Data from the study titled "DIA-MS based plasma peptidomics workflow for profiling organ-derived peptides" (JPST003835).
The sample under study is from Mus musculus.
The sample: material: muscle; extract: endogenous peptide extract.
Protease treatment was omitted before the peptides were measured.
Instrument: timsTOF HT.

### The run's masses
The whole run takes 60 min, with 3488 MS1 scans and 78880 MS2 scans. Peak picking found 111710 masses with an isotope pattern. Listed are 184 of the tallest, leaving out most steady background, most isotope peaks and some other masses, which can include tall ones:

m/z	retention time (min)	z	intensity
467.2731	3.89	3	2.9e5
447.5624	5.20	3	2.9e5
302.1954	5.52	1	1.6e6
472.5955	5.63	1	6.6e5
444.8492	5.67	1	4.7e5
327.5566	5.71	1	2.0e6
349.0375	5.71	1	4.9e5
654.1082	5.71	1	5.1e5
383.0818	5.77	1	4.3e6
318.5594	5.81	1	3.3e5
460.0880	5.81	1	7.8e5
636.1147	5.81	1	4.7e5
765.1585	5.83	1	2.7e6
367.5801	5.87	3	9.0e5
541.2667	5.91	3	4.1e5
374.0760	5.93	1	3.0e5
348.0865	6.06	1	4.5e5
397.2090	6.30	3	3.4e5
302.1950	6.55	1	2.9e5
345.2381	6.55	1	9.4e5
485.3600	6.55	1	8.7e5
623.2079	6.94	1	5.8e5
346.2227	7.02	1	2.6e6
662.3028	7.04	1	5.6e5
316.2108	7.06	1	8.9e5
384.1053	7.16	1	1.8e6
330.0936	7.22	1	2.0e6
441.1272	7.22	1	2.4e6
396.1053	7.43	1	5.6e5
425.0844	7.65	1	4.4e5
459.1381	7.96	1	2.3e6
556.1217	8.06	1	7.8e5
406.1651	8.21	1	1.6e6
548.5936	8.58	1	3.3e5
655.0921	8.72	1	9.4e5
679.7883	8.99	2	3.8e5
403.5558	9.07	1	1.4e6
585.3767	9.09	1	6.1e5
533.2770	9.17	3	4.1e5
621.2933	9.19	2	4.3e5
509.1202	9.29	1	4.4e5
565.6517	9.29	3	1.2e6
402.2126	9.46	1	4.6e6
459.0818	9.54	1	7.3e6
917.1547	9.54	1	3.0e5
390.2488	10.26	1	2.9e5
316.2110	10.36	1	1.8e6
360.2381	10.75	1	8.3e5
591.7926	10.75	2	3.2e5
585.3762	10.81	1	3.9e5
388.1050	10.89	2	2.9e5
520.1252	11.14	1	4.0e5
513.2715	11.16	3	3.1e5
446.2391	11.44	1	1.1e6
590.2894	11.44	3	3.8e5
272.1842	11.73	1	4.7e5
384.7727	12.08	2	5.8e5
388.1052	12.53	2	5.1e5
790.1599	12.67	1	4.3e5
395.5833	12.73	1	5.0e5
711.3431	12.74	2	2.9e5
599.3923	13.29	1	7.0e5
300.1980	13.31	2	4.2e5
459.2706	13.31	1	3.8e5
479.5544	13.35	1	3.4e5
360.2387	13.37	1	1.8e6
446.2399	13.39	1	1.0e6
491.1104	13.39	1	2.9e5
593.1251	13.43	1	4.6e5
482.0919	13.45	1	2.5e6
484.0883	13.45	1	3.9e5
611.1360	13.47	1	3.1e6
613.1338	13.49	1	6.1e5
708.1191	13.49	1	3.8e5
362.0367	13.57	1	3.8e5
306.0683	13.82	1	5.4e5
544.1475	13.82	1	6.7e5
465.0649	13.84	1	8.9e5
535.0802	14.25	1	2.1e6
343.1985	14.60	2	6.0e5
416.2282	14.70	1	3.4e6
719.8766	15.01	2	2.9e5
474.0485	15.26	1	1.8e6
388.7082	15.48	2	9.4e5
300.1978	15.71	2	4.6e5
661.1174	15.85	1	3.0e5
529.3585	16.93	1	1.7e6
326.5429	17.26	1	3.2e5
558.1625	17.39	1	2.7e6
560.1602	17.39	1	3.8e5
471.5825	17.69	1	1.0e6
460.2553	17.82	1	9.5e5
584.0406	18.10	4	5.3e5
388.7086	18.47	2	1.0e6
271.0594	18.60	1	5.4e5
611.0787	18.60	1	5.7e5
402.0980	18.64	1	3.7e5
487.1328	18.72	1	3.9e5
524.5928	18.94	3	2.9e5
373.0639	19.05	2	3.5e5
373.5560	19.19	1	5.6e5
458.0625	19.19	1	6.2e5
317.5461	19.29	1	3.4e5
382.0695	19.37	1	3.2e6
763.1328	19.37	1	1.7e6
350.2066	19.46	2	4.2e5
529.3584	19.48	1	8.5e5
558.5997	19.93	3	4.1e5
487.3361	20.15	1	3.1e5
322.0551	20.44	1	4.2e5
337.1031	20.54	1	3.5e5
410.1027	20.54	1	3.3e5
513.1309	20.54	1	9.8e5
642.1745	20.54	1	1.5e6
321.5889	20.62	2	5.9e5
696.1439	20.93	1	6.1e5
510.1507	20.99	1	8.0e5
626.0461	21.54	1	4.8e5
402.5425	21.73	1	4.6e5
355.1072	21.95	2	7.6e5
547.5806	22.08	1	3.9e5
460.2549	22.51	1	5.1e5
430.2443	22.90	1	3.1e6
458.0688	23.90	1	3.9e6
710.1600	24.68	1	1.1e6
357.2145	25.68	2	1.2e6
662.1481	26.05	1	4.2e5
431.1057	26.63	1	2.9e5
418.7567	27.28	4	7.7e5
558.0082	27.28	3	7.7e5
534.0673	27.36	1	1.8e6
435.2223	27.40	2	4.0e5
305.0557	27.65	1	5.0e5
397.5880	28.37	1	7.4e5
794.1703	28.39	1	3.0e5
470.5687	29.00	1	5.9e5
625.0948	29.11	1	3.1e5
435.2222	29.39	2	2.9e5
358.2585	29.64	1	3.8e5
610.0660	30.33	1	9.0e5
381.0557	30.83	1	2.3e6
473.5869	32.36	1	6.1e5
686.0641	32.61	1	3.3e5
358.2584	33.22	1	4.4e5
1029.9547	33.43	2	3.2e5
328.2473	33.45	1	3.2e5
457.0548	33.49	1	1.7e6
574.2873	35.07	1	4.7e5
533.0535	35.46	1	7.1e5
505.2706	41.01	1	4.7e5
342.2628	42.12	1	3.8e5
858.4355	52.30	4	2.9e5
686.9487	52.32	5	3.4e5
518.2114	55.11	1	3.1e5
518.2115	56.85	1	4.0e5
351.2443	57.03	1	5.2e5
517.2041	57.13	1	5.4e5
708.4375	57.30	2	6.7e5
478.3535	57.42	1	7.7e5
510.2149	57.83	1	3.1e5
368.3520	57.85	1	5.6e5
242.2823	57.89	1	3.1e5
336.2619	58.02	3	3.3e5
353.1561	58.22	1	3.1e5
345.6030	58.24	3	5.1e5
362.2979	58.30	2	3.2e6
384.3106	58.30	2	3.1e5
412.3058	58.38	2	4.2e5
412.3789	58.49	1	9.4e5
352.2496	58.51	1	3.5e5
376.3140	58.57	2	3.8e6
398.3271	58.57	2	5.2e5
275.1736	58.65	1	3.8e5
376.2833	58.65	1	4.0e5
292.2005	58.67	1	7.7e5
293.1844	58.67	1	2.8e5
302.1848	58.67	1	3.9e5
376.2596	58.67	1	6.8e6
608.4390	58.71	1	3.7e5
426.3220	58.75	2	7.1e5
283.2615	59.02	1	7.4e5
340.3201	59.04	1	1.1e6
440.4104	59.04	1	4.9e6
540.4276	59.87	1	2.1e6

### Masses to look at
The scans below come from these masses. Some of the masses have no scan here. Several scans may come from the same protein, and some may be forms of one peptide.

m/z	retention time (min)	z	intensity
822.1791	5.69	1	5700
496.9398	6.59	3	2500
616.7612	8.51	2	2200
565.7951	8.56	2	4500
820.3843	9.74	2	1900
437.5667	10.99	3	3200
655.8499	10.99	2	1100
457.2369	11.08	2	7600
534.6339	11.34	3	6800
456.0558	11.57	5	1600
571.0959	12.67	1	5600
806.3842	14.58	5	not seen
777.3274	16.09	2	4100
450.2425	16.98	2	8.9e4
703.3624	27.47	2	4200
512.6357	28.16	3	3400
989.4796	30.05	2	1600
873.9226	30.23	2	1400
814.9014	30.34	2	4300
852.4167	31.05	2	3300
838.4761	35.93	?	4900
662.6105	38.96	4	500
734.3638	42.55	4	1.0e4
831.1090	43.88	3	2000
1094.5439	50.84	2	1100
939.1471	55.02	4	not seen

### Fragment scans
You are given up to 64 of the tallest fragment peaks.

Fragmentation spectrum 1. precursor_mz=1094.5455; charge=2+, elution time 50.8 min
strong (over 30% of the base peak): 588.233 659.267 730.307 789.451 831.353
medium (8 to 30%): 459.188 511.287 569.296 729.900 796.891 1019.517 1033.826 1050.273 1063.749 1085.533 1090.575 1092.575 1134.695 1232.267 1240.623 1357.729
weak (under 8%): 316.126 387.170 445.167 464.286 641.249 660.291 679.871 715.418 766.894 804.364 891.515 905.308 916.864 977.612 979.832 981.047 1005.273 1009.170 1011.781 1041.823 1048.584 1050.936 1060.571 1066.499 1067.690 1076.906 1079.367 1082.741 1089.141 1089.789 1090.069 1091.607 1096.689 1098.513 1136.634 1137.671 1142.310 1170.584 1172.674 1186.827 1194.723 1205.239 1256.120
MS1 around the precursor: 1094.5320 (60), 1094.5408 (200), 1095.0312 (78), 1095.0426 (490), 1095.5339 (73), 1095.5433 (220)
Likeliest peptide: [Acetyl]-TEWEAATPAVAETPDIKLFG (prob. 0.90)
Source protein: Small ribosomal subunit protein uS7 (Rps5, P97461)
Peak assignments:
459.19: b3+
464.29: y4+
569.30: int. PAVAET
588.23: b4+
641.25: b5-H2O+
659.27: b5+
729.90: y14++
730.31: b6+
789.45: y7+
831.35: b7+
1085.53: p-H2O++
1090.58: y10+
1098.51: b10+
1357.73: y13+

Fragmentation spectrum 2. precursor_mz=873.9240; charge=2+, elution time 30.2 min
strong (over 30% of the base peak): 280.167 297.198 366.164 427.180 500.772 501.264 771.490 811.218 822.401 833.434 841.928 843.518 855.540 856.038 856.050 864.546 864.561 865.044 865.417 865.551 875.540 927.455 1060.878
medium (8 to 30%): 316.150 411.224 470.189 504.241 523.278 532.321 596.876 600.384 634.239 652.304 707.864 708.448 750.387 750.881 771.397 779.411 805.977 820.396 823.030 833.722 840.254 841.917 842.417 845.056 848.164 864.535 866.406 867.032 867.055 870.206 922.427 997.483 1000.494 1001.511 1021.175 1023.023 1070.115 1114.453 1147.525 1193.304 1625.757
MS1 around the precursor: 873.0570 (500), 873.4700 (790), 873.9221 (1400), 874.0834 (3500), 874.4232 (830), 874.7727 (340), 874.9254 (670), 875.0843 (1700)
Likeliest peptide: [Acetyl]-M[Oxidation]EDVTLHIVERPYS (prob. 0.90)
Source protein: Caveolae-associated protein 1 (Cavin1, O54724)
Peak assignments:
366.16: y3+
500.77: y8++
634.24: b5+
750.39: y6+
779.41: y13++
820.40: b7-CH4SO+
865.42: p-NH3++
997.48: b8+

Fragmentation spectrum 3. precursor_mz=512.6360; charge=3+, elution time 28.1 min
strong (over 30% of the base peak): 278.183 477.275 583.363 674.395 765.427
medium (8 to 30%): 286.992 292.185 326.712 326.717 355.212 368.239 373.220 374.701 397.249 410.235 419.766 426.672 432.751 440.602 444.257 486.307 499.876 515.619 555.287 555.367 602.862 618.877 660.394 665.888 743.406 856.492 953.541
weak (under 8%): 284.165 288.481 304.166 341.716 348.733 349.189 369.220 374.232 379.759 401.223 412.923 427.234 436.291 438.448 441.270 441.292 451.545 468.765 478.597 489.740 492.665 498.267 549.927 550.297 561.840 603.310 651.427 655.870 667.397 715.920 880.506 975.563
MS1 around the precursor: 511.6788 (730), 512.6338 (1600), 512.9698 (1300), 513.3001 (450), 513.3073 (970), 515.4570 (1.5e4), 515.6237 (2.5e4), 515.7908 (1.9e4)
Likeliest peptide: PKFPIPISKGGPQVA (prob. 0.99)
Source protein: Amine oxidase (Aoc1l3, Q6WIZ7)
Peak assignments:
292.19: b5++
355.21: b3-H2O+
373.22: b3+
397.25: b7++
468.77: y10-NH3++
477.28: y10++
486.31: int. KFPI
555.37: a5+
561.84: b11++
583.36: b5+
655.87: y13++
665.89: b13-NH3++
674.40: b13++
743.41: y8+
856.49: y9+
953.54: y10+

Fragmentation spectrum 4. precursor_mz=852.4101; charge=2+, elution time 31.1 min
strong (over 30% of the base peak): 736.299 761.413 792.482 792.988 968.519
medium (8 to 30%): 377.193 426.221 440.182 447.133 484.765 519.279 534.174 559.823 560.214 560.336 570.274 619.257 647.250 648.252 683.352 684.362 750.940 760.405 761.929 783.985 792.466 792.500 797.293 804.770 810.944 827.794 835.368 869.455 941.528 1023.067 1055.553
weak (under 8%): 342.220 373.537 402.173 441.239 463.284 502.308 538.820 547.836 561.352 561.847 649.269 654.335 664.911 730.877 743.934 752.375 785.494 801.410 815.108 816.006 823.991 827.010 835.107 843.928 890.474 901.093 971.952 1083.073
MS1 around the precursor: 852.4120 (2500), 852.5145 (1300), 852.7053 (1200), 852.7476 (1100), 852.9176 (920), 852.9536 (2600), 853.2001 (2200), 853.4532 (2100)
Likeliest peptide: HTYPAISVVSTDDDLA (prob. 0.90)
Source protein: Very low-density lipoprotein receptor (Vldlr, P98156)
Peak assignments:
402.17: b3+
426.22: b8-H2O++
447.13: int. TDDD
484.77: b9++
519.28: b10-H2O++
570.27: b5+
649.27: y6+
683.35: b6+
736.30: y7+
752.38: b7-H2O+
835.37: y8+
869.46: b8+
968.52: b9+
1055.55: b10+

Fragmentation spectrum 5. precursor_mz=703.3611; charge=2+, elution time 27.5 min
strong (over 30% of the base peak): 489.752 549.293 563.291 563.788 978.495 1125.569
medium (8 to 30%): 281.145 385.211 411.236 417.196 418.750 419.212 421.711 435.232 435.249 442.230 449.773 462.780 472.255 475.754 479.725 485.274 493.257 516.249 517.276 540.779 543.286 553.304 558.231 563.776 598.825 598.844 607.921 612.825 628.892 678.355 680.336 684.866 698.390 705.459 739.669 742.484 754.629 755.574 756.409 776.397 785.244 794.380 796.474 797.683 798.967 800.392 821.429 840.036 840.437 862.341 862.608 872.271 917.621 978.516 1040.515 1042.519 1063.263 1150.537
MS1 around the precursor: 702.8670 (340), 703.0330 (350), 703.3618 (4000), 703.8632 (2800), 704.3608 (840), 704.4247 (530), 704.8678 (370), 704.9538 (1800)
Likeliest peptide: IAAEGIHTGQFVY (prob. 0.99)
Source protein: Large ribosomal subunit protein uL2 (Rpl8, P62918)
Peak assignments:
281.15: y2+
385.21: b4+
417.20: y7-H2O++
442.23: b5+
489.75: b10++
563.29: b11++
563.79: b11++ isotope
612.83: b12++
978.50: b10+
1125.57: b11+
1150.54: y10+

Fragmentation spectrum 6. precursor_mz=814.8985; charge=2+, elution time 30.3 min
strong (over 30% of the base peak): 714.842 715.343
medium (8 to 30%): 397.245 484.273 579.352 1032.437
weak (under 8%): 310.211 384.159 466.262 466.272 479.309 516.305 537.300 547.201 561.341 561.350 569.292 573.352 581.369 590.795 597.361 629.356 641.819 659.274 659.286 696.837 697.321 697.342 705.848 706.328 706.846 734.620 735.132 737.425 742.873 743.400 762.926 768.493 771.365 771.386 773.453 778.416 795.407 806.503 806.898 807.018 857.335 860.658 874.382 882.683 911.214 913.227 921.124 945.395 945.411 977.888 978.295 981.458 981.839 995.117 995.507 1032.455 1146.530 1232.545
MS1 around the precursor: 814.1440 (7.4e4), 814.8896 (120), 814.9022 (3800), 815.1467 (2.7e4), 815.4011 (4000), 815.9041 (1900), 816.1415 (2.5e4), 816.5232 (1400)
Likeliest peptide: SLPVSLSASQSWHTE (prob. 0.99)
Source protein: Bcl-2-like protein 13 (Bcl2l13, P59017)
Peak assignments:
310.21: int. LPV
397.25: b4+
466.26: b5-H2O+
484.27: b5+
579.35: b6-H2O+
597.36: b6+
659.27: y5+
705.85: y13-H2O++
706.33: y13-NH3++
714.84: y13++
715.34: y13++ isotope
737.43: b8-H2O+
771.39: y14++
857.34: y7-NH3+
874.38: y7+
945.41: y8+
1032.44: y9+
1232.55: y11+

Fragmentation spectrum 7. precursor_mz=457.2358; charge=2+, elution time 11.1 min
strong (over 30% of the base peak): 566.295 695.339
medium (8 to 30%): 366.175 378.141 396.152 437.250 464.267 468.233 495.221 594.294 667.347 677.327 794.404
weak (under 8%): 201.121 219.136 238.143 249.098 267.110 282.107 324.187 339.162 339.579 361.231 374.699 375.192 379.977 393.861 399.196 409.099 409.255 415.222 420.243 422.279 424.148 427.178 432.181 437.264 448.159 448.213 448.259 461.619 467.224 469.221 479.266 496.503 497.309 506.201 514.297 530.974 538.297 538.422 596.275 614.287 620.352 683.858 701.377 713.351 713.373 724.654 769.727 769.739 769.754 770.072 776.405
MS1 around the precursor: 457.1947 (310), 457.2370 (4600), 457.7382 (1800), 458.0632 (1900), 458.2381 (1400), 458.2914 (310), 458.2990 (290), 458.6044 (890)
Likeliest peptide: SIVHEEVT (prob. 0.99)
Source protein: Titin (Ttn, A2ASS6)
Peak assignments:
201.12: b2+
219.14: y2+
249.10: int. HE-H2O
267.11: int. HE
339.16: b6-H2O++
378.14: int. HEE-H2O
396.15: int. HEE
409.26: a4+
437.25: b4+
479.27: int. IVHE
495.22: int. VHEE
538.30: a5+
566.30: b5+
596.28: y5-H2O+
614.29: y5+
667.35: a6+
677.33: b6-H2O+
695.34: b6+
713.35: y6+
776.41: b7-H2O+
794.40: b7+

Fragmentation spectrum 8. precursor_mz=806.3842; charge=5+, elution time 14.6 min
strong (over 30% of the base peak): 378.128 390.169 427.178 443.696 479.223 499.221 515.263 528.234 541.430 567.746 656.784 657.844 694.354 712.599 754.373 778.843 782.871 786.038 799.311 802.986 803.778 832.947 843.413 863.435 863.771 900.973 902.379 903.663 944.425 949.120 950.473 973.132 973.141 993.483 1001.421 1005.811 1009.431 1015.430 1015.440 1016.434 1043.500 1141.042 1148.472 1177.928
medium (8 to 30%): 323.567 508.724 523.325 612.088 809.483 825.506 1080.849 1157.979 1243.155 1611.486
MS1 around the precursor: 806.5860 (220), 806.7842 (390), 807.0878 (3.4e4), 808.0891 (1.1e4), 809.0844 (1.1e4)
Likeliest peptide: unassigned

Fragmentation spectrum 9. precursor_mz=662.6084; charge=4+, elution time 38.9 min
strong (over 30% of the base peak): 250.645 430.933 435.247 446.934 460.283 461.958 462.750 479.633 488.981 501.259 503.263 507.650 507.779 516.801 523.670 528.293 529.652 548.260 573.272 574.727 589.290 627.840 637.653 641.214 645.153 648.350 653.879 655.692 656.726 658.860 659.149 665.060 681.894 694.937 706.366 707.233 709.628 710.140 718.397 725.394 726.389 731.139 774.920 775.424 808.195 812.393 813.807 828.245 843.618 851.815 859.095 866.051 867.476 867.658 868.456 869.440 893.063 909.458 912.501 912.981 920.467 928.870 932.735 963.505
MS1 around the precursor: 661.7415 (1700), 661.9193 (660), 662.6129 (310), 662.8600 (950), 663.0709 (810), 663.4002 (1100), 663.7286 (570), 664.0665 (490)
Likeliest peptide: RTWGLQATNAVSPLKEQIMAFASK (prob. 0.50)
Source protein: Ubiquinone biosynthesis monooxygenase COQ6, mitochondrial (Coq6, Q8R1S0), if the peptide is right
Peak assignments:
501.26: b4+
725.39: y13++
774.92: y14++
775.42: y14++ isotope
867.48: y16++
868.46: b16-NH3++

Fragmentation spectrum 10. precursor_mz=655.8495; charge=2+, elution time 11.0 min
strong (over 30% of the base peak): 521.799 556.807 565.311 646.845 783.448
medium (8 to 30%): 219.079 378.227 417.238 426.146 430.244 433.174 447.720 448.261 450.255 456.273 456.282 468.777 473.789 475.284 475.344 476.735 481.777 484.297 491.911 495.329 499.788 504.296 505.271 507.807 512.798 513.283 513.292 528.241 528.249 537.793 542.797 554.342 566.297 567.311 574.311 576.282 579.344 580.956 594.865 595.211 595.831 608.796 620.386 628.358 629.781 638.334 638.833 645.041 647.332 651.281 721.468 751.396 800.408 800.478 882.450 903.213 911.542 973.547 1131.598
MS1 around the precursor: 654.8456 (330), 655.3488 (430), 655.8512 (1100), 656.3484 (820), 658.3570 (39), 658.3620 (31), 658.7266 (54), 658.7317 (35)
Likeliest peptide: QVRAVTQKMSY (prob. 0.85)
Source protein: Cardiomyopathy-associated protein 5 (Cmya5, Q70KF4)
Peak assignments:
219.08: int. MS
456.27: b8++
513.28: b9-NH3++
521.80: b9++
528.25: y4+
554.34: b5+
565.31: b10++
646.85: p-H2O++
647.33: p-NH3++
783.45: b7+
911.54: b8+

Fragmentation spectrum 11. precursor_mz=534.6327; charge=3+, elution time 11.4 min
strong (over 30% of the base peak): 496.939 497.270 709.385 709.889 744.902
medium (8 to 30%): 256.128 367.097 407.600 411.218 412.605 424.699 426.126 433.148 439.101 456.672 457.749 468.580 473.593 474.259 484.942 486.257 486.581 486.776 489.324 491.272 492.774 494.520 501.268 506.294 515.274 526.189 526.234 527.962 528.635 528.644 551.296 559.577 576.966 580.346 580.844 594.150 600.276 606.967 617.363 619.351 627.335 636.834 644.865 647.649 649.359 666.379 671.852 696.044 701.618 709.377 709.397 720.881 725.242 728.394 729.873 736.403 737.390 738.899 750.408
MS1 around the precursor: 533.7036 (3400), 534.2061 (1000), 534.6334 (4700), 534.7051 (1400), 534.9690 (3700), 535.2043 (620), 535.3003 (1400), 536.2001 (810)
Likeliest peptide: IAEEVKRSAAASLEK (prob. 0.90)
Source protein: Titin (Ttn, A2ASS6)
Peak assignments:
486.26: int. EEVK
492.77: b9++
496.94: y14+++
497.27: y14+++ isotope
528.64: p-H2O+++
580.35: y11++
644.87: y12++
709.39: y13++
728.39: b14++
744.90: y14++

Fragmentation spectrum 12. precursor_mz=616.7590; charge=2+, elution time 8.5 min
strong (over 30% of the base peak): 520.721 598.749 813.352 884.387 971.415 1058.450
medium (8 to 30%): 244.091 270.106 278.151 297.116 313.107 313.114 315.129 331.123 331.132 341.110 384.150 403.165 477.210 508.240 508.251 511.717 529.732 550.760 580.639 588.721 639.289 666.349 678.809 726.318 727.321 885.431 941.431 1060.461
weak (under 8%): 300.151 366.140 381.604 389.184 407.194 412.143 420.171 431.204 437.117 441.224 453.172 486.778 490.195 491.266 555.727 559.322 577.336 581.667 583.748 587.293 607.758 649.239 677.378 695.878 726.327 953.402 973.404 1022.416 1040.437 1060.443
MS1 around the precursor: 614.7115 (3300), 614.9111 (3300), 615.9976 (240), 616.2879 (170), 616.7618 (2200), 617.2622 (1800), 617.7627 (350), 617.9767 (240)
Likeliest peptide: SSSSASSMTEMK (prob. 0.99)
Source protein: Titin (Ttn, A2ASS6)
Peak assignments:
244.09: b3-H2O+
278.15: y2+
331.12: b4-H2O+
389.18: y3-H2O+
407.19: y3+
420.17: b5+
477.21: y9-H2O++
508.24: y4+
520.72: y10-H2O++
529.73: y10++
607.76: p-H2O++
639.29: y5+
726.32: y6+
813.35: y7+
884.39: y8+
953.40: y9-H2O+
971.42: y9+
1040.44: y10-H2O+
1058.45: y10+

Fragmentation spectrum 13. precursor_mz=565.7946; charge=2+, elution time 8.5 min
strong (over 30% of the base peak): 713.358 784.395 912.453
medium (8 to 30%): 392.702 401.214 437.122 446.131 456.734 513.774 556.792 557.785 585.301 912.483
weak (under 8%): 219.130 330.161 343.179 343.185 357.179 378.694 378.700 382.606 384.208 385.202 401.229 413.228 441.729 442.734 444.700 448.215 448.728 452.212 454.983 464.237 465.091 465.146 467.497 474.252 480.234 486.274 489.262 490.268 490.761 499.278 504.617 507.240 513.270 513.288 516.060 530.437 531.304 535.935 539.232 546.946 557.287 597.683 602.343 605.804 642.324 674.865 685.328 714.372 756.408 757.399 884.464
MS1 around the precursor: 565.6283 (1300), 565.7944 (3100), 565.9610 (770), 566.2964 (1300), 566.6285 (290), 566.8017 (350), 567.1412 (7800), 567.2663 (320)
Likeliest peptide: VERAEGAAQLS (prob. 0.99)
Source protein: Bcl-2-like protein 13 (Bcl2l13, P59017)
Peak assignments:
219.13: y2+
330.16: y3-NH3+
357.18: b7++
392.70: b8++
442.73: y9-H2O++
448.22: b9-NH3++
456.73: b9++
489.26: y5+
513.27: b10++
556.79: p-H2O++
557.29: p-NH3++
585.30: b5+
642.32: b6+
713.36: b7+
784.40: b8+
884.46: y9-H2O+
912.45: b9+

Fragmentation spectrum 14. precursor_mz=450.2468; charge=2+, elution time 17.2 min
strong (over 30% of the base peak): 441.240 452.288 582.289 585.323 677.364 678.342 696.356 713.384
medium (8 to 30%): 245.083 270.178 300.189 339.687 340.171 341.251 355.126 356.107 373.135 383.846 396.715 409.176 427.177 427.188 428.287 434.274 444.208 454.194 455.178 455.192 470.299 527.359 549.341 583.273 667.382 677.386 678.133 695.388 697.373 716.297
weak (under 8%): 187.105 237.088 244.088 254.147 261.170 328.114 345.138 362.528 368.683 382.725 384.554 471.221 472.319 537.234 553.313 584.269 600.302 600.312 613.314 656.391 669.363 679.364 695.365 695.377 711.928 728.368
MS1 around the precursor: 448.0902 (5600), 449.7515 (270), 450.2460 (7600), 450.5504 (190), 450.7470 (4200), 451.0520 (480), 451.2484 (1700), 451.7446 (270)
Likeliest peptide: QDEVKLPA (prob. 0.99)
Source protein: Caveolae-associated protein 1 (Cavin1, O54724)
Peak assignments:
187.11: y2+
244.09: b2+
300.19: y3+
345.14: a3+
355.13: b3-H2O+
356.11: b3-NH3+
373.14: b3+
396.72: b7-H2O++
428.29: y4+
441.24: p-H2O++
454.19: b4-H2O+
455.18: b4-NH3+
470.30: int. EVKL
527.36: y5+
582.29: b5-H2O+
583.27: b5-NH3+
600.30: b5+
656.39: y6+
695.38: b6-H2O+
696.36: b6-NH3+
713.38: b6+

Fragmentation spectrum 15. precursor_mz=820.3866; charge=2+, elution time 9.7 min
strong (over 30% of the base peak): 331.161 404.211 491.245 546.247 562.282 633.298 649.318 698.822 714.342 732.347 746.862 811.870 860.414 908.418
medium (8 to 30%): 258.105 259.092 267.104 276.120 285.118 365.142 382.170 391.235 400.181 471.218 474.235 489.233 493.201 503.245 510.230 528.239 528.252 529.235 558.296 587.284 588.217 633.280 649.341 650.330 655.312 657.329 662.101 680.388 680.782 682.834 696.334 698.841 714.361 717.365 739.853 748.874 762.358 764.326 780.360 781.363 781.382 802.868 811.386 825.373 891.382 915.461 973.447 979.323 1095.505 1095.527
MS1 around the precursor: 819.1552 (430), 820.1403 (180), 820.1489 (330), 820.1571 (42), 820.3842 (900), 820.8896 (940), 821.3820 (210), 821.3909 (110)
Likeliest peptide: GSVSSQSVQMSASKQE (prob. 0.99)
Source protein: Titin (Ttn, A2ASS6)
Peak assignments:
258.11: y2-H2O+
259.09: y2-NH3+
276.12: y2+
331.16: b4+
400.18: b5-H2O+
404.21: y3+
491.25: y4+
528.24: b6-H2O+
529.24: b6-NH3+
546.25: b6+
562.28: y5+
633.28: b7+
649.32: y6+
655.31: y12++
682.83: b14++
698.82: y13++
714.34: b8-H2O+
732.35: b8+
739.85: y14-NH3++
746.86: b15++
762.36: y7-H2O+
780.36: y7+
811.39: p-H2O++
811.87: p-NH3++
860.41: b9+
891.38: y8-NH3+
908.42: y8+
973.45: b10-H2O+

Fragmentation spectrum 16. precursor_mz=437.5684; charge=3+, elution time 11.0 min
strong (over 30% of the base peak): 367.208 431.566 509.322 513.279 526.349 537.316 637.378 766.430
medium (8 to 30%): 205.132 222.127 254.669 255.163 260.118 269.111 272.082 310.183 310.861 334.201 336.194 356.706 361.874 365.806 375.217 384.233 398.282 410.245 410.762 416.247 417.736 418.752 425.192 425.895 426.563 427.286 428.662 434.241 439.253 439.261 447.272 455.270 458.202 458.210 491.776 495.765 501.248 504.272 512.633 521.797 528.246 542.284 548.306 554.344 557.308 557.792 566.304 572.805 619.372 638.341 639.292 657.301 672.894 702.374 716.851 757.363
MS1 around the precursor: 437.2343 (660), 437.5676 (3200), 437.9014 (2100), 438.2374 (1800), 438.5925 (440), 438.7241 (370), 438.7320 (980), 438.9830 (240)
Same neutral mass as scan 10, at another charge and at about the same time. Recurring here: scan 10's b5+, b9++ and y4+.
Likeliest peptide: QVRAVTQKMSY (prob. 0.85)
Source protein: Cardiomyopathy-associated protein 5 (Cmya5, Q70KF4)
Peak assignments:
269.11: y2+
367.21: b3-NH3+
384.23: b3+
431.57: p-H2O+++
447.27: b8-H2O++
455.27: b4+
513.28: b9-NH3++
521.80: b9++
528.25: y4+
537.32: b5-NH3+
542.28: y9++
554.34: b5+
637.38: b6-H2O+
639.29: y5-NH3+
757.36: y6+
766.43: b7-NH3+

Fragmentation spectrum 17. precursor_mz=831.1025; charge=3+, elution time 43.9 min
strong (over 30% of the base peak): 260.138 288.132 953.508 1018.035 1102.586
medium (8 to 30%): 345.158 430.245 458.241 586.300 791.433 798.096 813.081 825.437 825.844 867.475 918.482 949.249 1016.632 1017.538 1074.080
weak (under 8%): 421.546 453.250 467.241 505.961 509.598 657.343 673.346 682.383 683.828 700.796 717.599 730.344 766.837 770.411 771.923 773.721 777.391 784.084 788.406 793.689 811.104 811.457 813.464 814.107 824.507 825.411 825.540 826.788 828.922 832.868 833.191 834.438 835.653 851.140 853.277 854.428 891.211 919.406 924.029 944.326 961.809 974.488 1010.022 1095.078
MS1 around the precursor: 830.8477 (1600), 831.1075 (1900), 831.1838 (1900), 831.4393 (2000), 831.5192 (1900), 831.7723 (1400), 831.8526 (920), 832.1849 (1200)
Likeliest peptide: TWGLQATNAVSPLKEQIMAFASK (prob. 0.90)
Source protein: Ubiquinone biosynthesis monooxygenase COQ6, mitochondrial (Coq6, Q8R1S0)
Peak assignments:
260.14: a2+
288.13: b2+
345.16: b3+
430.25: a4+
458.24: b4+
586.30: b5+
657.34: b6+
825.44: p-NH3+++
854.43: b8-H2O+
867.48: y16++
953.51: y18++
1017.54: y19++
1018.04: y19++ isotope
1074.08: y20++
1102.59: y21++

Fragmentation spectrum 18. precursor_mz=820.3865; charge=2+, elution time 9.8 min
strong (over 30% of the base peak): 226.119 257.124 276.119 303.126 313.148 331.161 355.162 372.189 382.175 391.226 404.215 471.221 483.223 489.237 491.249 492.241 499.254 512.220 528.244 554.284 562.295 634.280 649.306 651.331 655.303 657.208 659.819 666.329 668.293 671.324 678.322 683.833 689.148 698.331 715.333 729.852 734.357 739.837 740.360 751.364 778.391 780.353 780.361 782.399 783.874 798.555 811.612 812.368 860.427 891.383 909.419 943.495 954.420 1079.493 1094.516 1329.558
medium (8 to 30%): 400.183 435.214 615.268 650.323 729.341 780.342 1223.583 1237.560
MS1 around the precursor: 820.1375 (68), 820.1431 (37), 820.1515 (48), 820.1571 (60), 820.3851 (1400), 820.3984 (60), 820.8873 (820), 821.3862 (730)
The same precursor as scan 15 and at about the same time. Recurring here: scan 15's b4+, y2+, y3+, y4+, y6+, y7+ and y12++.
Likeliest peptide: GSVSSQSVQMSASKQE (prob. 0.90)
Source protein: Titin (Ttn, A2ASS6)
Peak assignments:
226.12: b3-H2O+
276.12: y2+
313.15: b4-H2O+
331.16: b4+
400.18: b5-H2O+
404.22: y3+
491.25: y4+
528.24: b6-H2O+
615.27: b7-H2O+
649.31: y6+
655.30: y12++
715.33: b8-NH3+
739.84: y14-NH3++
780.35: y7+
891.38: y8-NH3+
1094.52: y10+

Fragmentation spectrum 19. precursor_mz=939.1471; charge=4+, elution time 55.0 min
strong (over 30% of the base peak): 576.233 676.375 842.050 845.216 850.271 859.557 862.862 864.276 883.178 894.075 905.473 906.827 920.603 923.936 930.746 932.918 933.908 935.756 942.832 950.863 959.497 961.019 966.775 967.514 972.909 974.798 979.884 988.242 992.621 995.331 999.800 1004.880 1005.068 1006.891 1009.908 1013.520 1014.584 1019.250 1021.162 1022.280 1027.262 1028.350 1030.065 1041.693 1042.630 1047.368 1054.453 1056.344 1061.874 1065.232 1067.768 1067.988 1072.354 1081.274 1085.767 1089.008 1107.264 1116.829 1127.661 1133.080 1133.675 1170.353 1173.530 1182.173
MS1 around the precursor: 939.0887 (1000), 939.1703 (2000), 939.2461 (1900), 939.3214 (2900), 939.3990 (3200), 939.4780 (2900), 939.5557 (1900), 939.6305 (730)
Likeliest peptide: unknown

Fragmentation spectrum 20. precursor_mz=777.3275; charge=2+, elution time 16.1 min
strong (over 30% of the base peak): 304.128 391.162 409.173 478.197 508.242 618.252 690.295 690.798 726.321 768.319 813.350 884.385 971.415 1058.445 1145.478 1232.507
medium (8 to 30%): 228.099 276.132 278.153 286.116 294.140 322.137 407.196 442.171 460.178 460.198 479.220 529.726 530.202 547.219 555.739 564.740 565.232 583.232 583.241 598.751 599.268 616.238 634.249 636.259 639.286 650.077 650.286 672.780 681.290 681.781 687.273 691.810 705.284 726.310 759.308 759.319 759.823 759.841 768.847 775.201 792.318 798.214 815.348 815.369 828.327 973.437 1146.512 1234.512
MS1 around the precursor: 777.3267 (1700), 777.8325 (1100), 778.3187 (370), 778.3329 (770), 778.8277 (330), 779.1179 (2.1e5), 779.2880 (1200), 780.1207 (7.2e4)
Compared with scan 12, this peptide measures about 321.14 Da heavier. The peaks in common include scan 12's y4+, y5+, y6+, y7+, y8+, y9+, y10+ and y10++.
Likeliest peptide: SSFSSSSASSMTEMK (prob. 0.99)
Source protein: Titin (Ttn, A2ASS6)
Peak assignments:
278.15: y2+
294.14: a3+
304.13: b3-H2O+
322.14: b3+
391.16: b4-H2O+
407.20: y3+
409.17: b4+
478.20: b5-H2O+
508.24: y4+
529.73: y10++
564.74: y11-NH3++
565.23: b6-H2O+
583.23: b6+
639.29: y5+
681.29: y13-H2O++
681.78: y13-NH3++
690.30: y13++
690.80: y13++ isotope
726.32: y6+
768.32: p-H2O++
813.35: y7+
828.33: b9+
884.39: y8+
971.42: y9+
1058.45: y10+
1145.48: y11+
1232.51: y12+

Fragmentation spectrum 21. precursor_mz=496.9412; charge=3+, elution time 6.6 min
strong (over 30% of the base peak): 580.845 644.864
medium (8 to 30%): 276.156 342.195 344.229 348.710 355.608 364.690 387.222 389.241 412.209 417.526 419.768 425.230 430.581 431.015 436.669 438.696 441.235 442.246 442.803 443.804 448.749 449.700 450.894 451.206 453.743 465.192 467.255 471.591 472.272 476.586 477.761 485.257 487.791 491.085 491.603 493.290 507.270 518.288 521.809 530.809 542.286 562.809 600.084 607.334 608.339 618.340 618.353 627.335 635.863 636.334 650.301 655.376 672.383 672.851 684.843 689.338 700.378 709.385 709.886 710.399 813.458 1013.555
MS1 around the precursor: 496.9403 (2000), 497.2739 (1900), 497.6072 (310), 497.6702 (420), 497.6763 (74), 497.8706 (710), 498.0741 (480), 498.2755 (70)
Likeliest peptide: AEEVKRSAAASLEK (prob. 0.99)
Source protein: Titin (Ttn, A2ASS6)
Peak assignments:
276.16: y2+
389.24: y3+
507.27: b10++
521.81: y10-H2O++
530.81: y10++
542.29: b11-NH3++
607.33: b12++
618.34: y6+
635.86: y12-H2O++
644.86: y12++
700.38: y13-H2O++
709.39: y13++
1013.56: b10+

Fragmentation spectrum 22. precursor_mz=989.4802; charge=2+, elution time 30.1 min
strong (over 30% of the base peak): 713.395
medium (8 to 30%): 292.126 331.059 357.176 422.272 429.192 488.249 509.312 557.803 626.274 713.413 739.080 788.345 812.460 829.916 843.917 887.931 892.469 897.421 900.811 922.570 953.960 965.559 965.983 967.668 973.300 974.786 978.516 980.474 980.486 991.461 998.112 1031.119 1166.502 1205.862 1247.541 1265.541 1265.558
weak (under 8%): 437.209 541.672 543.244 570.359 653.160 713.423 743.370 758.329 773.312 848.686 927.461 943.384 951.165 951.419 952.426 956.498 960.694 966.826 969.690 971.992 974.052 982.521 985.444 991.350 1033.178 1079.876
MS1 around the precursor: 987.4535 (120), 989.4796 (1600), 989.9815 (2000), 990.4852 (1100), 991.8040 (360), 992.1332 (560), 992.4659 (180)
Likeliest peptide: LAEDGGTGGGSTYVPKPVSW (prob. 0.90)
Source protein: Eukaryotic translation initiation factor 4B (Eif4b, Q8BGD9)
Peak assignments:
292.13: y2+
422.27: int. VPKP
429.19: b4+
488.25: y4+
543.24: b6+
626.27: b7-H2O+
713.40: y6+
758.33: b9+
812.46: y7+
843.92: b18++
897.42: y18++
980.47: p-H2O++
1166.50: b13+
1247.54: b14-H2O+
1265.56: b14+

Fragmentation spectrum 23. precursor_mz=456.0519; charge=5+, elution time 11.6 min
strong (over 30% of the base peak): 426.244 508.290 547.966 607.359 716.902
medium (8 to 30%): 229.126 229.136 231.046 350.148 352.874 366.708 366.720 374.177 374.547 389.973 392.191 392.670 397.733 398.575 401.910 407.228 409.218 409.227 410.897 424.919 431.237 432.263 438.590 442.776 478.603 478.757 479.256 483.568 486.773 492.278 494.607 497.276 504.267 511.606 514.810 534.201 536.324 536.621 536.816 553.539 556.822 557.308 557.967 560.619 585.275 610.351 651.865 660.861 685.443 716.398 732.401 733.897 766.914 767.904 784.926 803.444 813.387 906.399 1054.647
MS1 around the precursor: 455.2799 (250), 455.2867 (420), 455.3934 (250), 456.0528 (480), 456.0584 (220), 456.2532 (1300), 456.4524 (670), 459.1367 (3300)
Likeliest peptide: TSRDKLRKSFTPDHVVYAR (prob. 0.90)
Source protein: Caveolae-associated protein 1 (Cavin1, O54724)
Peak assignments:
229.13: y2-NH3+
350.15: int. PDH
392.19: y3-NH3+
407.23: b10+++
409.22: y3+
478.76: y8++
479.26: y8++ isotope
508.29: y4+
511.61: b13+++
536.82: b9++
557.31: b14+++
607.36: y5+
610.35: b10++
651.87: b11-H2O++
660.86: b11++
766.91: b13++

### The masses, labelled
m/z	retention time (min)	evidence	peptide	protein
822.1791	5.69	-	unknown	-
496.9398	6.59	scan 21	AEEVKRSAAASLEK	Ttn
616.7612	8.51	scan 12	SSSSASSMTEMK	Ttn
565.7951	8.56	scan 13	VERAEGAAQLS	Bcl2l13
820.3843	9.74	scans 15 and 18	GSVSSQSVQMSASKQE	Ttn
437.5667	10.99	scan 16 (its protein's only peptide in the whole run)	QVRAVTQKMSY	Cmya5 (rests on one peptide)
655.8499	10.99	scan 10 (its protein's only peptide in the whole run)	QVRAVTQKMSY	Cmya5 (rests on one peptide)
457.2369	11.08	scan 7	SIVHEEVT	Ttn
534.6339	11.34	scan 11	IAEEVKRSAAASLEK	Ttn
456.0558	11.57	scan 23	TSRDKLRKSFTPDHVVYAR	Cavin1
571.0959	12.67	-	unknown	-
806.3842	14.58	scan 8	unknown	-
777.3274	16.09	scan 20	SSFSSSSASSMTEMK	Ttn
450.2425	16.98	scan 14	QDEVKLPA	Cavin1
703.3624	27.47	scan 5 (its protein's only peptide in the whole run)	IAAEGIHTGQFVY	Rpl8 (rests on one peptide)
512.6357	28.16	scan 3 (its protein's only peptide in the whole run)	PKFPIPISKGGPQVA	Aoc1l3 (rests on one peptide)
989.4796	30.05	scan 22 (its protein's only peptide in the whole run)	LAEDGGTGGGSTYVPKPVSW	Eif4b (rests on one peptide)
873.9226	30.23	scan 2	[Acetyl]-M[Oxidation]EDVTLHIVERPYS	Cavin1
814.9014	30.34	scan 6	SLPVSLSASQSWHTE	Bcl2l13
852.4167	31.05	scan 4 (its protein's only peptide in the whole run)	HTYPAISVVSTDDDLA	Vldlr (rests on one peptide)
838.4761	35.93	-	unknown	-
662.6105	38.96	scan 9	RTWGLQATNAVSPLKEQIMAFASK (only a guess)	Coq6, if the peptide is right
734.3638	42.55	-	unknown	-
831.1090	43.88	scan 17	TWGLQATNAVSPLKEQIMAFASK	Coq6
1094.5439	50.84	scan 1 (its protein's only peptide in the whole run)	[Acetyl]-TEWEAATPAVAETPDIKLFG	Rps5 (rests on one peptide)
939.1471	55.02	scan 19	unknown	-

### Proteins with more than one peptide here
- Scans 2, 14 and 23: 3 peptides of Caveolae-associated protein 1 (Cavin1, O54724). These scans cover residues 1-14, 159-166 and 294-312 of its 392 residues.
- Scans 6 and 13: 2 peptides of Bcl-2-like protein 13 (Bcl2l13, P59017). These scans cover residues 248-262 and 367-377 of its 434 residues.
- Scans 7, 11, 12, 15, 18, 20 and 21: 6 peptides of Titin (Ttn, A2ASS6). These scans cover residues 34793-34815, 35035-35050 and 35054-35068 of its 35213 residues.